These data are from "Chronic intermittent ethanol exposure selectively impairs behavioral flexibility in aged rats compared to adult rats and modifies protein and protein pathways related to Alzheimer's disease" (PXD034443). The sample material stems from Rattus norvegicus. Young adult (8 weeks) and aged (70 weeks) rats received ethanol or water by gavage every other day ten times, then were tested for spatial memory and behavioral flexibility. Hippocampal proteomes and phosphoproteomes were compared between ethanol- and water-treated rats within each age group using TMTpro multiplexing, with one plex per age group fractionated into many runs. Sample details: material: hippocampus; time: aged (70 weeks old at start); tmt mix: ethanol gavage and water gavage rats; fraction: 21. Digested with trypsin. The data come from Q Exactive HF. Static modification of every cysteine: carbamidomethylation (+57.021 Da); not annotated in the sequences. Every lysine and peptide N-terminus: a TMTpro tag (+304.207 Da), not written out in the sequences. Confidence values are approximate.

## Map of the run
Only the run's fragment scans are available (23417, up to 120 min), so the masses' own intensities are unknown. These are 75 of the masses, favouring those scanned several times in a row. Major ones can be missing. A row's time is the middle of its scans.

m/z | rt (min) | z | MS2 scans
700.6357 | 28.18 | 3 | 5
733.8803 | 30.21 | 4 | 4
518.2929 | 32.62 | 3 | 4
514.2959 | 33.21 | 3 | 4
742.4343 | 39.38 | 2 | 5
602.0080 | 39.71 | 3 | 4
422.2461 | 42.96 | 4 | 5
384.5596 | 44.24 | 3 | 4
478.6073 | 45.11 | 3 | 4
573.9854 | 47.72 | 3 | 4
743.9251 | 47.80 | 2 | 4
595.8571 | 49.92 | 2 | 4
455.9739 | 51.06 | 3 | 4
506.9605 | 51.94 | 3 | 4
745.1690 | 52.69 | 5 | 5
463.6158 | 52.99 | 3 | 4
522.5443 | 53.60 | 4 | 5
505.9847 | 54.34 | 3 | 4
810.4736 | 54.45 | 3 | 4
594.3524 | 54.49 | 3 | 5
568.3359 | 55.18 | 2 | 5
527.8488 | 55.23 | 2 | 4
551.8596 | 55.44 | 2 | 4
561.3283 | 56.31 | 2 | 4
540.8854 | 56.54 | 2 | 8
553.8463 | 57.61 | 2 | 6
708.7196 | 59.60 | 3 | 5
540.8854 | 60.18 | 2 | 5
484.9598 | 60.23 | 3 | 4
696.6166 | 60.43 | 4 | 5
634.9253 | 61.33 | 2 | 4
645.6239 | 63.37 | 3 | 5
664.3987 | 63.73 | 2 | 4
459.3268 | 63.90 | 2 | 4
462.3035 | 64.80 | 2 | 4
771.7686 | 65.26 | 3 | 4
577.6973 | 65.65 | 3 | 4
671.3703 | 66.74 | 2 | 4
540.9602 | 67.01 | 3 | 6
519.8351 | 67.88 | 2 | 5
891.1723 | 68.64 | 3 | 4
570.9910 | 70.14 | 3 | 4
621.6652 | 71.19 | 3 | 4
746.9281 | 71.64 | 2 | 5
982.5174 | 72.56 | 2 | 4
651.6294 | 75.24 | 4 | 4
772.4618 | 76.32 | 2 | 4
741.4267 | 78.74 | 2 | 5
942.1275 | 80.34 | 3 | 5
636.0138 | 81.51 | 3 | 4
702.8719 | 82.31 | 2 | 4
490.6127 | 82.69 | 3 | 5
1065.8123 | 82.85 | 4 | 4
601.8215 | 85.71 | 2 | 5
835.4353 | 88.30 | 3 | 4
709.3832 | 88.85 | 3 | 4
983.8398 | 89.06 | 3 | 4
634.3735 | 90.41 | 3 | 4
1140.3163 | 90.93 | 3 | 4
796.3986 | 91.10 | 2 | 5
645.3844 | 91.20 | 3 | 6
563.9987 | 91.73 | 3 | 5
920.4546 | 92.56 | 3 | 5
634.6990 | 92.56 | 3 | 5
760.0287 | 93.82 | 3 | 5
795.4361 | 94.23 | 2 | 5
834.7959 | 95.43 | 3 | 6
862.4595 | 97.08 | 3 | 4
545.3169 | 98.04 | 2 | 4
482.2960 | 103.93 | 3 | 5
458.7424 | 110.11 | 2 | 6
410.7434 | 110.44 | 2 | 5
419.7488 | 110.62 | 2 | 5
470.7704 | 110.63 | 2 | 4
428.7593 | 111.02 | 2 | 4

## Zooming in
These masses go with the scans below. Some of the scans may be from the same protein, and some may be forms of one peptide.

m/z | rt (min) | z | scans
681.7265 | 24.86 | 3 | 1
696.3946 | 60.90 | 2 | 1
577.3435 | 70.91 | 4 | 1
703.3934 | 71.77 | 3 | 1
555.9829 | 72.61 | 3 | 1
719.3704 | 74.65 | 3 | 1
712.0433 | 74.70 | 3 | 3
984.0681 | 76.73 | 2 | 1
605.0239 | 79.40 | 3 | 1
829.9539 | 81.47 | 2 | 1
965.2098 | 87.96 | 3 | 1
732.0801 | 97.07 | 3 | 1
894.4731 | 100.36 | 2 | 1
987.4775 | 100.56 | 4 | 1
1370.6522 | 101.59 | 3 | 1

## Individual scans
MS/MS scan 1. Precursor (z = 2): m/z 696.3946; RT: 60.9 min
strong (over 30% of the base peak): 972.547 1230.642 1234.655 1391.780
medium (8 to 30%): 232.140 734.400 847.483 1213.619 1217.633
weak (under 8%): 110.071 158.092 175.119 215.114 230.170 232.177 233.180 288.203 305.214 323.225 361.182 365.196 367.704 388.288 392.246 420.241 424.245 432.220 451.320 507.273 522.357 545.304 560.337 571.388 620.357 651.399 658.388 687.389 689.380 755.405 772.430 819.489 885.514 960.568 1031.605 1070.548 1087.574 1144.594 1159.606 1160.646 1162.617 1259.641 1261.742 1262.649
Leading candidate: DSINILAEGR
Confidence: 99%
From: Phosphoribosylformylglycinamidine synthase (Pfas, D4AB17)
Peak annotations:
175.119,y1
232.140,y2
361.182,y3
432.220,y4
545.304,y5
658.388,y6
772.430,y7
885.514,y8
972.547,y9
420.241,b1
507.273,b2
620.357,b3
734.400,b4
847.483,b5
960.568,b6
1031.605,b7
1160.646,b8
158.092,y1-NH3
215.114,y2-NH3
755.405,y7-NH3
392.246,a1
819.489,a5
687.389,parent-H2O(2+)
1391.780,parent
305.214,tag ion

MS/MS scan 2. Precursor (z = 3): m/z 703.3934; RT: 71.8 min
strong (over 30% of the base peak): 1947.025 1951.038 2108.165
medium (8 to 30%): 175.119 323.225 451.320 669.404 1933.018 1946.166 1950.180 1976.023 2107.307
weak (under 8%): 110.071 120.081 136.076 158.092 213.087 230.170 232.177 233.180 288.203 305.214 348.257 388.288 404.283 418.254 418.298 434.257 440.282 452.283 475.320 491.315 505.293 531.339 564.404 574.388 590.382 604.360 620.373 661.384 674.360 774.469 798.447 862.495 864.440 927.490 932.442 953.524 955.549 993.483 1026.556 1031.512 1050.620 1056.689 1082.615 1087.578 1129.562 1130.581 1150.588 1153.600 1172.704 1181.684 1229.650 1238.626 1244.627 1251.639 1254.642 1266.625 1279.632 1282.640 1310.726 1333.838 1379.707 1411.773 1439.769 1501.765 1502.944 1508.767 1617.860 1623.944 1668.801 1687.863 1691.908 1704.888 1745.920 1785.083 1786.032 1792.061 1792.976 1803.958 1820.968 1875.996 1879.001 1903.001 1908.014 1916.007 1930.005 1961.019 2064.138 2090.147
Leading candidate: unknown

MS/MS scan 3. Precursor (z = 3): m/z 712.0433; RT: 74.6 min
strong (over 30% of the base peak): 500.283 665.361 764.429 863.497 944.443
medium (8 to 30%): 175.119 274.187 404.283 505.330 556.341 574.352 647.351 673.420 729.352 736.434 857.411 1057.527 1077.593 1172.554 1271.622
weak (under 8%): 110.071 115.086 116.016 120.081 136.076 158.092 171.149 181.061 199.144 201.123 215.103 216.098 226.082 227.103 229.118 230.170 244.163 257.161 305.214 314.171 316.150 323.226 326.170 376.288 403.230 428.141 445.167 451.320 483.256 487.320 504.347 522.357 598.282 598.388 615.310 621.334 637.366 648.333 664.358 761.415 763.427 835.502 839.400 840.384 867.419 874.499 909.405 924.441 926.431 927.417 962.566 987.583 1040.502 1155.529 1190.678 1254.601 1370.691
Leading candidate: VTCVVVDISQNDPEVR
Confidence: 99%
From: Ig gamma-2A chain C region (Igg-2a, P20760)
Peak annotations:
175.119,y1
274.187,y2
403.230,y3
500.283,y4
615.310,y5
729.352,y6
857.411,y7
944.443,y8
1057.527,y9
1172.554,y10
1271.622,y11
1370.691,y12
404.283,b1
505.330,b2
665.361,b3
764.429,b4
863.497,b5
962.566,b6
1077.593,b7
1190.678,b8
158.092,y1-NH3
257.161,y2-NH3
483.256,y4-NH3
598.282,y5-NH3
839.400,y7-H2O
840.384,y7-NH3
926.431,y8-H2O
927.417,y8-NH3
1040.502,y9-NH3
1155.529,y10-NH3
1254.601,y11-NH3
487.320,b2-H2O
647.351,b3-H2O
376.288,a1
637.366,a3
736.434,a4
835.502,a5
171.149,VV-CO internal
199.144,VV internal
201.123,IS internal
215.103,VD internal
216.098,SQ internal
227.103,PE internal
229.118,DI internal
314.171,VVD internal
316.150,DIS internal
326.170,PEV internal
445.167,SQND internal
305.214,tag ion

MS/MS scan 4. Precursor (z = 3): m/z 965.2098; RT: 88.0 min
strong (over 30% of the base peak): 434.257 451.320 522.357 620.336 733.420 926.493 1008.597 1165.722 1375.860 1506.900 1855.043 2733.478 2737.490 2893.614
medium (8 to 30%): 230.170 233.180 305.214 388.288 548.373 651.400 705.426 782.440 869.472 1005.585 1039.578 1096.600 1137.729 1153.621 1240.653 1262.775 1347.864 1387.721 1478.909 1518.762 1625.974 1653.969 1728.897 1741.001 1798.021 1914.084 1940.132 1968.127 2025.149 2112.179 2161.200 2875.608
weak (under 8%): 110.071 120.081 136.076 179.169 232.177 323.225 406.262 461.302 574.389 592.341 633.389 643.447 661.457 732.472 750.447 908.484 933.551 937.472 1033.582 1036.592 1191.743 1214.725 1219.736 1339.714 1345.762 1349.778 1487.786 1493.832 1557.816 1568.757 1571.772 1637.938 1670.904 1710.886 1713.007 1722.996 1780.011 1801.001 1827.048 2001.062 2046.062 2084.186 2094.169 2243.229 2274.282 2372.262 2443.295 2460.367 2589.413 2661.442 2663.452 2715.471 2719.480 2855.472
Leading candidate: EWIKPIMFSGGIGSMEAK
Confidence: 99%
From: Phosphoribosylformylglycinamidine synthase (Pfas, D4AB17)
Peak annotations:
451.320,y1
522.357,y2
651.400,y3
782.440,y4
869.472,y5
926.493,y6
1039.578,y7
1096.600,y8
1153.621,y9
1240.653,y10
1387.721,y11
1518.762,y12
1728.897,y14
2161.200,y15
2274.282,y16
2460.367,y17
434.257,b1
620.336,b2
733.420,b3
1165.722,b4
1262.775,b5
1375.860,b6
1506.900,b7
1653.969,b8
1741.001,b9
1798.021,b10
1855.043,b11
1968.127,b12
2025.149,b13
2112.179,b14
2243.229,b15
2372.262,b16
2443.295,b17
633.389,y3-H2O
908.484,y6-H2O
1710.886,y14-H2O
1722.996,b9-H2O
1780.011,b10-H2O
2094.169,b14-H2O
406.262,a1
592.341,a2
705.426,a3
1137.729,a4
1347.864,a6
1478.909,a7
1625.974,a8
1713.007,a9
1827.048,a11
1940.132,a12
2084.186,a14
2893.614,parent
643.447,IKP internal
732.472,WIK internal
120.081,immonium F
305.214,tag ion

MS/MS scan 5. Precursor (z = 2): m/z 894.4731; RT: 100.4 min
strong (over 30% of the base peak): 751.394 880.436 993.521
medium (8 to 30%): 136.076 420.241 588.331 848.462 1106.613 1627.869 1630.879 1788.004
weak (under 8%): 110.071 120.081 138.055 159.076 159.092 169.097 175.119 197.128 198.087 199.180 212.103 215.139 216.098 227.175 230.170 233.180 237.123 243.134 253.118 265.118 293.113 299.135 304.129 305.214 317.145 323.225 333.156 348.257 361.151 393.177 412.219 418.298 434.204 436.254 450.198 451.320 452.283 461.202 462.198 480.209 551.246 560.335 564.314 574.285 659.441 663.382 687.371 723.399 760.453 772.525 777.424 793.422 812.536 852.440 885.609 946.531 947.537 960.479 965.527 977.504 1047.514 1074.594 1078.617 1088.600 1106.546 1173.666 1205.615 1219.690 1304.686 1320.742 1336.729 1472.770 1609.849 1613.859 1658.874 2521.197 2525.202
Leading candidate: DPAYELLITGGTYA
Confidence: 99%
From: Tetraspanin (Tspan3, F7F5Z9)
Peak annotations:
253.118,y2
420.241,b1
588.331,b3
751.394,b4
880.436,b5
993.521,b6
1106.613,b7
1219.690,b8
1320.742,b9
393.177,y4-H2O
450.198,y5-H2O
551.246,y6-H2O
1088.600,b7-H2O
560.335,a3
723.399,a4
852.440,a5
965.527,a6
1078.617,a7
159.076,TG internal
169.097,PA internal
197.128,IT-H2O internal
198.087,TGG-H2O internal
199.180,LL-CO internal
215.139,IT internal
216.098,TGG internal
227.175,LL internal
237.123,TY-CO internal
243.134,EL internal
265.118,TY internal
293.113,YE internal
317.145,TGGT internal
461.202,PAYE internal
574.285,PAYEL internal
687.371,PAYELL internal
136.076,immonium Y
305.214,tag ion

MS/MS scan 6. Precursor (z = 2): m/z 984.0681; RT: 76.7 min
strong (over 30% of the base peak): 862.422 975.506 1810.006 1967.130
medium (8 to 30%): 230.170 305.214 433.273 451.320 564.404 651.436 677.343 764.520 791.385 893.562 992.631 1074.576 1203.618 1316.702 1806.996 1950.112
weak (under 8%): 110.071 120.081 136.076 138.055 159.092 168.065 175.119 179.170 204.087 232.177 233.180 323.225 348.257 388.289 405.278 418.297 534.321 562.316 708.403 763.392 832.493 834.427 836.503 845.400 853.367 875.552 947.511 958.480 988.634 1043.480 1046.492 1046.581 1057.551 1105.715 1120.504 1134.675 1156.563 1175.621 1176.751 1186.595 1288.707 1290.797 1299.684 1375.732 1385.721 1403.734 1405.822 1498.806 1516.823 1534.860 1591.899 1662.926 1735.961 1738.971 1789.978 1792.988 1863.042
Leading candidate: QEDNAIVEISLK
Confidence: 99%
From: Tetratricopeptide repeat domain 19 (Ttc19, A0ABK0LKK9)
Peak annotations:
451.320,y1
564.404,y2
651.436,y3
764.520,y4
893.562,y5
992.631,y6
1105.715,y7
1176.751,y8
1290.797,y9
1405.822,y10
1534.860,y11
433.273,b1
562.316,b2
677.343,b3
791.385,b4
862.422,b5
975.506,b6
1074.576,b7
1203.618,b8
1316.702,b9
1403.734,b10
1516.823,b11
875.552,y5-H2O
845.400,b5-NH3
958.480,b6-NH3
1057.551,b7-NH3
1186.595,b8-NH3
1299.684,b9-NH3
1385.721,b10-H2O
1498.806,b11-H2O
405.278,a1
534.321,a2
763.392,a4
834.427,a5
947.511,a6
1046.581,a7
1175.621,a8
1288.707,a9
1375.732,a10
1967.130,parent
305.214,tag ion

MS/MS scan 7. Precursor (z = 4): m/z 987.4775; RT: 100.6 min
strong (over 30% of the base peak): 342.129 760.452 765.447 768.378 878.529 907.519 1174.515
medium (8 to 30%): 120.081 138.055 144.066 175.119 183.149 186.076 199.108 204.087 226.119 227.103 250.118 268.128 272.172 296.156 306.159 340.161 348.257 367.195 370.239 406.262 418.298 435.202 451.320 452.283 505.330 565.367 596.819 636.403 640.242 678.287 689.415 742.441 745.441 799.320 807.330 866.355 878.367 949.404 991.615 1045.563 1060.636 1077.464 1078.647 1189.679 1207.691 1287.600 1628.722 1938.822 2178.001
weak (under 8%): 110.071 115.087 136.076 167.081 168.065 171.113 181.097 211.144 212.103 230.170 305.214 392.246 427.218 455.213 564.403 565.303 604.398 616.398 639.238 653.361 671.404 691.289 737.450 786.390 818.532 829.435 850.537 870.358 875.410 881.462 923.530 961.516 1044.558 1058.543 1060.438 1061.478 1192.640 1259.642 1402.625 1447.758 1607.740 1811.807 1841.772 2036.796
Leading candidate: FLAELLSEPNQTENDALEPEDLPQAAEQDEMR
Confidence: 99%
From: Somatostatin (Sst, P60042)
Peak annotations:
175.119,y1
306.159,y2
435.202,y3
678.287,y5
807.330,y6
878.367,y7
949.404,y8
1077.464,y9
1174.515,y10
1287.600,y11
1402.625,y12
1628.722,y14
452.283,b1
565.367,b2
636.403,b3
765.447,b4
878.529,b5
991.615,b6
1078.647,b7
1207.691,b8
1060.438,y9-NH3
1060.636,b7-H2O
1189.679,b8-H2O
737.450,a4
850.537,a5
183.149,LP-CO internal
199.108,EP-CO internal
211.144,LP internal
212.103,PN internal
226.119,PQ internal
227.103,EP internal
340.161,PNQ internal
342.129,PED internal
427.218,LSEP internal
455.213,PEDL internal
120.081,immonium F
305.214,tag ion

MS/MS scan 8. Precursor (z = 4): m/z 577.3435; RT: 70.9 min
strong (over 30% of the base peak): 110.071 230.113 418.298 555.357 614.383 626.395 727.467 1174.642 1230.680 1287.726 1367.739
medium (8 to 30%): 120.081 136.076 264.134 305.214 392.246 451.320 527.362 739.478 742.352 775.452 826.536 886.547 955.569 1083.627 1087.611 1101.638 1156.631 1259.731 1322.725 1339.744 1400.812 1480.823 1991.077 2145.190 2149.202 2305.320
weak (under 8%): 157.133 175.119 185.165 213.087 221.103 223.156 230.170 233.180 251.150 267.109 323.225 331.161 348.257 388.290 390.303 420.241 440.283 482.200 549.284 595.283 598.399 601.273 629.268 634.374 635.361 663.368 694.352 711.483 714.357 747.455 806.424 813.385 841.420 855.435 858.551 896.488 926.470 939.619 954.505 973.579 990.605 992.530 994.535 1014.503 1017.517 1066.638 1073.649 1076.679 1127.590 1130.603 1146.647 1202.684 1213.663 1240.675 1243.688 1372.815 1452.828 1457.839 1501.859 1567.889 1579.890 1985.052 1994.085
Leading candidate: LHALFSQEHLVIYK
Confidence: 99%
From: ADP-ribose pyrophosphatase, mitochondrial (Nudt9, Q5XIG0)
Peak annotations:
451.320,y1
614.383,y2
727.467,y3
826.536,y4
939.619,y5
1076.679,y6
1567.889,y10
418.298,b1
555.357,b2
626.395,b3
739.478,b4
886.547,b5
973.579,b6
1101.638,b7
1230.680,b8
1367.739,b9
1480.823,b10
1579.890,b11
955.569,b6-H2O
1083.627,b7-H2O
1213.663,b8-NH3
390.303,a1
527.362,a2
598.399,a3
711.483,a4
858.551,a5
1073.649,a7
1202.684,a8
1339.744,a9
1452.828,a10
223.156,HL-CO internal
251.150,HL internal
267.109,EH internal
482.200,SQEH internal
110.071,immonium H
120.081,immonium F
136.076,immonium Y
305.214,tag ion

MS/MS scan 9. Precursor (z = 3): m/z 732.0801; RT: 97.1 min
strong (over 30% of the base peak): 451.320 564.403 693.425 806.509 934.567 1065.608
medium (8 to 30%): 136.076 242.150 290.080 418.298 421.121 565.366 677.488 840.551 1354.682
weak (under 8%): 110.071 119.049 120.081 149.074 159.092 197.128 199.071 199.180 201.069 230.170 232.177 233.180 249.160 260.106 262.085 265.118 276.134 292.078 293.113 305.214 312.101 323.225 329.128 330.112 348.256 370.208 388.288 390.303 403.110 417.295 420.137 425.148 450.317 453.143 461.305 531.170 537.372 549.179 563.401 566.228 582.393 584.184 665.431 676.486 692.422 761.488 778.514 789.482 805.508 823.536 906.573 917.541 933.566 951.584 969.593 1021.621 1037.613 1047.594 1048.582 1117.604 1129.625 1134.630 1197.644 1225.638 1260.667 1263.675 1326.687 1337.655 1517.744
Leading candidate: LFQLQMCEYLIK
Confidence: 99%
From: ArfGAP with SH3 domain, ankyrin repeat and PH domain 1 (Asap1, A0A0G2K451)
Peak annotations:
451.320,y1
564.403,y2
677.488,y3
840.551,y4
969.593,y5
1129.625,y6
1260.667,y7
418.298,b1
565.366,b2
693.425,b3
806.509,b4
934.567,b5
1065.608,b6
1225.638,b7
1354.682,b8
1517.744,b9
951.584,y5-H2O
789.482,b4-NH3
917.541,b5-NH3
1047.594,b6-H2O
1048.582,b6-NH3
1337.655,b8-NH3
390.303,a1
537.372,a2
665.431,a3
778.514,a4
906.573,a5
1037.613,a6
1197.644,a7
1326.687,a8
242.150,QL internal
260.106,QM internal
262.085,CE-CO internal
265.118,EY-CO internal
276.134,FQ internal
290.080,CE internal
292.078,MC internal
293.113,EY internal
370.208,QLQ internal
403.110,MCE-H2O internal
420.137,QMC internal
421.121,MCE internal
453.143,CEY internal
549.179,QMCE internal
566.228,CEYL internal
584.184,MCEY internal
120.081,immonium F
136.076,immonium Y
305.214,tag ion

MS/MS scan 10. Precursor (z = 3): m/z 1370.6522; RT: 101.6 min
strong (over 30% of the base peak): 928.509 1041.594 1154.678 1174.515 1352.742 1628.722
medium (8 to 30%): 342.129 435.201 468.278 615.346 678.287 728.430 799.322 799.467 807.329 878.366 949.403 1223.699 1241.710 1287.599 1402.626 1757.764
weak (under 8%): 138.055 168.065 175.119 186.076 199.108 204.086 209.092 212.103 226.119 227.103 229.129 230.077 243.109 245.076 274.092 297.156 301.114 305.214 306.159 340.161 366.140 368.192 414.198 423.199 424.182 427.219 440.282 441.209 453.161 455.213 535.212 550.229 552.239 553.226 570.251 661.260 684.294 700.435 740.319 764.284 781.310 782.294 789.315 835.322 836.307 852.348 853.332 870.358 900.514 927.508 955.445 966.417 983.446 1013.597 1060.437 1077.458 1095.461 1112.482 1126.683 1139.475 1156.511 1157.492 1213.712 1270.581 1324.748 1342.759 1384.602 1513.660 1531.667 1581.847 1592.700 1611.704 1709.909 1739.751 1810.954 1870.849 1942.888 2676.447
Compared with scan 7, this peptide measures about 163.05 Da heavier. Shared peaks include that scan's y6, y7, y8, y9, y10, y11, y12 and y14. Moved by the same mass: that scan's b1 to 615.346 (b2 here), b2 to 728.430 (b3 here), b3 to 799.467 (b4 here), b4 to 928.509 (b5 here), b5 to 1041.594 (b6 here).
Leading candidate: YFLAELLSEPNQTENDALEPEDLPQAAEQDEMR
Confidence: 99%
From: Somatostatin (Sst, P60042)
Peak annotations:
175.119,y1
306.159,y2
435.201,y3
550.229,y4
678.287,y5
807.329,y6
878.366,y7
949.403,y8
1077.458,y9
1174.515,y10
1287.599,y11
1402.626,y12
1531.667,y13
1628.722,y14
1757.764,y15
1870.849,y16
468.278,b1
615.346,b2
728.430,b3
799.467,b4
928.509,b5
1041.594,b6
1154.678,b7
1241.710,b8
1581.847,b11
1709.909,b12
1810.954,b13
661.260,y5-NH3
789.315,y6-H2O
1060.437,y9-NH3
1156.511,y10-H2O
1157.492,y10-NH3
1270.581,y11-NH3
1513.660,y13-H2O
1611.704,y14-NH3
1739.751,y15-H2O
1223.699,b8-H2O
1352.742,b9-H2O
440.282,a1
700.435,a3
900.514,a5
1013.597,a6
1126.683,a7
1213.712,a8
199.108,EP-CO internal
209.092,EP-H2O internal
212.103,PN internal
226.119,PQ internal
227.103,EP internal
230.077,ND internal
243.109,NQ internal
245.076,ED internal
297.156,PQA internal
301.114,NDA internal
340.161,PNQ internal
342.129,PED internal
368.192,PQAA internal
414.198,NDAL internal
427.219,LSEP internal
441.209,PNQT internal
455.213,PEDL internal
570.251,PNQTE internal
684.294,PNQTEN internal
305.214,tag ion

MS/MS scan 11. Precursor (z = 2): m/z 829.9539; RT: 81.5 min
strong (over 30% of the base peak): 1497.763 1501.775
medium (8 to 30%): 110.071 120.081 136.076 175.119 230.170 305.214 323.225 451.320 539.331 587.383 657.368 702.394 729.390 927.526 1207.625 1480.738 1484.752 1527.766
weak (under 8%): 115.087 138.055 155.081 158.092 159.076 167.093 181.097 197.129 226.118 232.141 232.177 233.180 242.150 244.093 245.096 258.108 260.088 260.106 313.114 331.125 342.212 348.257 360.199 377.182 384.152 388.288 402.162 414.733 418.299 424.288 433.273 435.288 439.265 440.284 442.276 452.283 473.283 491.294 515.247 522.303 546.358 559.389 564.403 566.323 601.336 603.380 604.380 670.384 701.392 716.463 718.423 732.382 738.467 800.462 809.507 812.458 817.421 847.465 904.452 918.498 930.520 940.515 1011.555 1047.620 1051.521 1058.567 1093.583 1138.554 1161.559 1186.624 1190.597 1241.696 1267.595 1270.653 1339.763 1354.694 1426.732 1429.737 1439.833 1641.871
Leading candidate: FNYVVMQLQGR
Confidence: 99%
From: non-specific serine/threonine protein kinase (Ttbk1, A0A8I5ZQS3)
Peak annotations:
175.119,y1
232.141,y2
360.199,y3
473.283,y4
601.336,y5
732.382,y6
930.520,y8
1093.583,y9
1207.625,y10
452.283,b1
566.323,b2
729.390,b3
927.526,b5
1058.567,b6
1186.624,b7
158.092,y1-NH3
1190.597,y10-NH3
424.288,a1
701.392,a3
120.081,immonium F
136.076,immonium Y
305.214,tag ion

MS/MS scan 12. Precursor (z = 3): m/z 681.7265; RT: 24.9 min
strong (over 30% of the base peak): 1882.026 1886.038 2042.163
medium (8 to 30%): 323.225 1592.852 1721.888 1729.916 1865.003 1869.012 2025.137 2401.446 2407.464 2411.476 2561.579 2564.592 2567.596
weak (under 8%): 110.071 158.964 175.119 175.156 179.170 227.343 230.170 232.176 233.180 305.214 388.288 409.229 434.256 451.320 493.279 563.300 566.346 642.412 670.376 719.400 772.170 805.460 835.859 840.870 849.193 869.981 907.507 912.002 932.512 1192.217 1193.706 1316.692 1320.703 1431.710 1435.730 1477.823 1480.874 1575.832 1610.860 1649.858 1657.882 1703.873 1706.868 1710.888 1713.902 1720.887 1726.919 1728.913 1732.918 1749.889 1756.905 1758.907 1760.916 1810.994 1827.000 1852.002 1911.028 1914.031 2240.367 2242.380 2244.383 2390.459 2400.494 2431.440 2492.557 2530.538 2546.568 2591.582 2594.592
Leading candidate: EERPNKDDK
Confidence: 90%
From: THO complex subunit 2 (Thoc2, A0A0G2K8V3)
Peak annotations:
451.320,y1
566.346,y2
1480.874,y7
805.460,y8(2+)
434.256,b1
563.300,b2
719.400,b3
1477.823,b7
1592.852,b8
1575.832,b8-NH3
305.214,tag ion

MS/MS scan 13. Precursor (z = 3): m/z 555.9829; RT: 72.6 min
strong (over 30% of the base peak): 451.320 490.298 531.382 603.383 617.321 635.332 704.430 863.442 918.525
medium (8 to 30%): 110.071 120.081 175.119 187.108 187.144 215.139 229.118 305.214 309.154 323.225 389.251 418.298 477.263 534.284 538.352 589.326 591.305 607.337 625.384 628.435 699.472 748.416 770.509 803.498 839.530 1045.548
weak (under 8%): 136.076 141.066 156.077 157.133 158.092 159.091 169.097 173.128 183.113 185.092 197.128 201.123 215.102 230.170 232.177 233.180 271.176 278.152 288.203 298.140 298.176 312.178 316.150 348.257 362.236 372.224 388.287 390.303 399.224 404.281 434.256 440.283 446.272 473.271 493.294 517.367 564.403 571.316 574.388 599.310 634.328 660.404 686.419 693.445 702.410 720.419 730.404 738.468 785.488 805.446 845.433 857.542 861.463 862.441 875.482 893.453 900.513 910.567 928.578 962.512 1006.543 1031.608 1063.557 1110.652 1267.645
Leading candidate: GDGTLDVTITTLR
Confidence: 99%
From: Leucine-rich repeat and fibronectin type III domain-containing protein 1 (Lrfn1, P0C7J6)
Peak annotations:
175.119,y1
288.203,y2
389.251,y3
490.298,y4
603.383,y5
704.430,y6
803.498,y7
918.525,y8
1031.608,y9
362.236,b1
477.263,b2
534.284,b3
635.332,b4
748.416,b5
863.442,b6
962.512,b7
1063.557,b8
158.092,y1-NH3
271.176,y2-NH3
372.224,y3-NH3
473.271,y4-NH3
686.419,y6-H2O
785.488,y7-H2O
900.513,y8-H2O
617.321,b4-H2O
730.404,b5-H2O
845.433,b6-H2O
1045.548,b8-H2O
607.337,a4
720.419,a5
173.128,VT-CO internal
183.113,VT-H2O internal
187.108,DV-CO internal
187.144,TL-CO internal
197.128,TL-H2O internal
201.123,VT internal
215.102,DV internal
215.139,TL internal
229.118,LD internal
298.140,DVT-H2O internal
316.150,DVT internal
305.214,tag ion

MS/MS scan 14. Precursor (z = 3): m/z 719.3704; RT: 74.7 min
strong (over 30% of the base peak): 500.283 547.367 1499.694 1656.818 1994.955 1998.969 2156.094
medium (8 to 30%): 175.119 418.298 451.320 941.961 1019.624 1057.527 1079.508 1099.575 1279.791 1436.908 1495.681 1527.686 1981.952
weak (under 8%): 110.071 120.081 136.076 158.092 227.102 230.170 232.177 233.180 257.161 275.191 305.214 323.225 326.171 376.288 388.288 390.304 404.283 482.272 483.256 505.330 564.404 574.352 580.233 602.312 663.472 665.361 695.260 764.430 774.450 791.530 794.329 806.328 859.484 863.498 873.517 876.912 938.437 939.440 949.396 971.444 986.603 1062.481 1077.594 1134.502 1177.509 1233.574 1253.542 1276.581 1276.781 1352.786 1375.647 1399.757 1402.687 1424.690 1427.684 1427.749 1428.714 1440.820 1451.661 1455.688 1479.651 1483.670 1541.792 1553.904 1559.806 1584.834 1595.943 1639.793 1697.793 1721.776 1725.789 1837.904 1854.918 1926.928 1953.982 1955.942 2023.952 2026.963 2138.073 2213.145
Relative to scan 3, the neutral mass is about 21.98 Da heavier. Recurring here: scan 3's b1, b2, b3, b4, b5, y1, y4 and y9. Moved by the same mass: scan 3's b7 to 1099.575.
Leading candidate: VTCVVVDISQNDPEVR with a sodium ion in place of a proton (+21.982 Da); the site is not settled
Confidence: 90%
From: Ig gamma-2A chain C region (Igg-2a, P20760)
Peak annotations:
175.119,y1
500.283,y4
1057.527,y9
876.912,y15(2+)
404.283,b1
505.330,b2
665.361,b3
764.430,b4
863.498,b5
1099.575,b7
1427.749,b10
1541.792,b11
1656.818,b12
158.092,y1-NH3
257.161,y2-NH3
482.272,y4-H2O
483.256,y4-NH3
1177.509,y10-NH3
1276.581,y11-NH3
1375.647,y12-NH3
1639.793,b12-NH3
376.288,a1
1399.757,a10
2156.094,parent
326.171,PEV internal
305.214,tag ion

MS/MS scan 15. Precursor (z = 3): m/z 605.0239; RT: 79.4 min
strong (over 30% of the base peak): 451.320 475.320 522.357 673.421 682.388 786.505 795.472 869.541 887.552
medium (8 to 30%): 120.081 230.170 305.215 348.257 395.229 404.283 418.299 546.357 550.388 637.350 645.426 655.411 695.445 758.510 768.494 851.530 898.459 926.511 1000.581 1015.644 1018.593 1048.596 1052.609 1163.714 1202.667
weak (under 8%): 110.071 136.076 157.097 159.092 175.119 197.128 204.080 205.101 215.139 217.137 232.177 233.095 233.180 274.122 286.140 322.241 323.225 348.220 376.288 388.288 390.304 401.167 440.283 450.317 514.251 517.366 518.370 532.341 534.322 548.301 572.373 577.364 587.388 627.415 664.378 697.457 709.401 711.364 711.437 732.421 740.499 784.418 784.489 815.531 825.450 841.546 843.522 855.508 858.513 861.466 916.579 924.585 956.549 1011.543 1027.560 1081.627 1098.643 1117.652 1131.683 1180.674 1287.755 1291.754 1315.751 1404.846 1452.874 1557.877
Leading candidate: VAPTLTMLCAK
Confidence: 99%
From: Leucine-rich repeat and fibronectin type III domain-containing protein 1 (Lrfn1, P0C7J6)
Peak annotations:
451.320,y1
522.357,y2
682.388,y3
795.472,y4
926.511,y5
1027.560,y6
404.283,b1
475.320,b2
572.373,b3
673.421,b4
786.505,b5
887.552,b6
1018.593,b7
1131.683,b8
664.378,y3-H2O
655.411,b4-H2O
768.494,b5-H2O
869.541,b6-H2O
1000.581,b7-H2O
376.288,a1
645.426,a4
758.510,a5
197.128,TL-H2O internal
205.101,TM-CO internal
215.139,TL internal
233.095,TM internal
274.122,LC internal
305.215,tag ion

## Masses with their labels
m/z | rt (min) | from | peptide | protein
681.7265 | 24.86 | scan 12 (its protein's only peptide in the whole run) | EERPNKDDK | Thoc2 (rests on one peptide)
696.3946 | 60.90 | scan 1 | DSINILAEGR | Pfas
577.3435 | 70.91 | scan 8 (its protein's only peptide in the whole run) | LHALFSQEHLVIYK | Nudt9 (rests on one peptide)
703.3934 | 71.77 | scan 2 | unknown | -
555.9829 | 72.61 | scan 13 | GDGTLDVTITTLR | Lrfn1
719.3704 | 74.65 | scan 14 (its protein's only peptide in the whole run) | VTCVVVDISQNDPEVR and a sodium ion in place of a proton (+21.982 Da), position not fixed by the fragments | Igg-2a (rests on one peptide)
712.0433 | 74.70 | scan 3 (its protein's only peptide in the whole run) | VTCVVVDISQNDPEVR | Igg-2a (rests on one peptide)
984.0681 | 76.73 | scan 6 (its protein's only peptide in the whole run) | QEDNAIVEISLK | Ttc19 (rests on one peptide)
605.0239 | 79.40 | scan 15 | VAPTLTMLCAK | Lrfn1
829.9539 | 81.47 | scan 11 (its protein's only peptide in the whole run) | FNYVVMQLQGR | Ttbk1 (rests on one peptide)
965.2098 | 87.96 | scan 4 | EWIKPIMFSGGIGSMEAK | Pfas
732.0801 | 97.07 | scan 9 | LFQLQMCEYLIK | Asap1
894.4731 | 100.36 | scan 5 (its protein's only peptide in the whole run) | DPAYELLITGGTYA | Tspan3 (rests on one peptide)
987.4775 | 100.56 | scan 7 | FLAELLSEPNQTENDALEPEDLPQAAEQDEMR | Sst
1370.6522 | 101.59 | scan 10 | YFLAELLSEPNQTENDALEPEDLPQAAEQDEMR | Sst

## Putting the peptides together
- Scans 1 and 4: 2 peptides of Phosphoribosylformylglycinamidine synthase (Pfas, D4AB17). These scans cover residues 172-181 and 419-436 of its 1337 residues.
- Scans 7 and 10: 2 peptides of Somatostatin (Sst, P60042). These scans cover residues 51-83 of its 116 residues.
- Scans 13 and 15: 2 peptides of Leucine-rich repeat and fibronectin type III domain-containing protein 1 (Lrfn1, P0C7J6). These scans cover residues 43-53 and 351-363 of its 766 residues.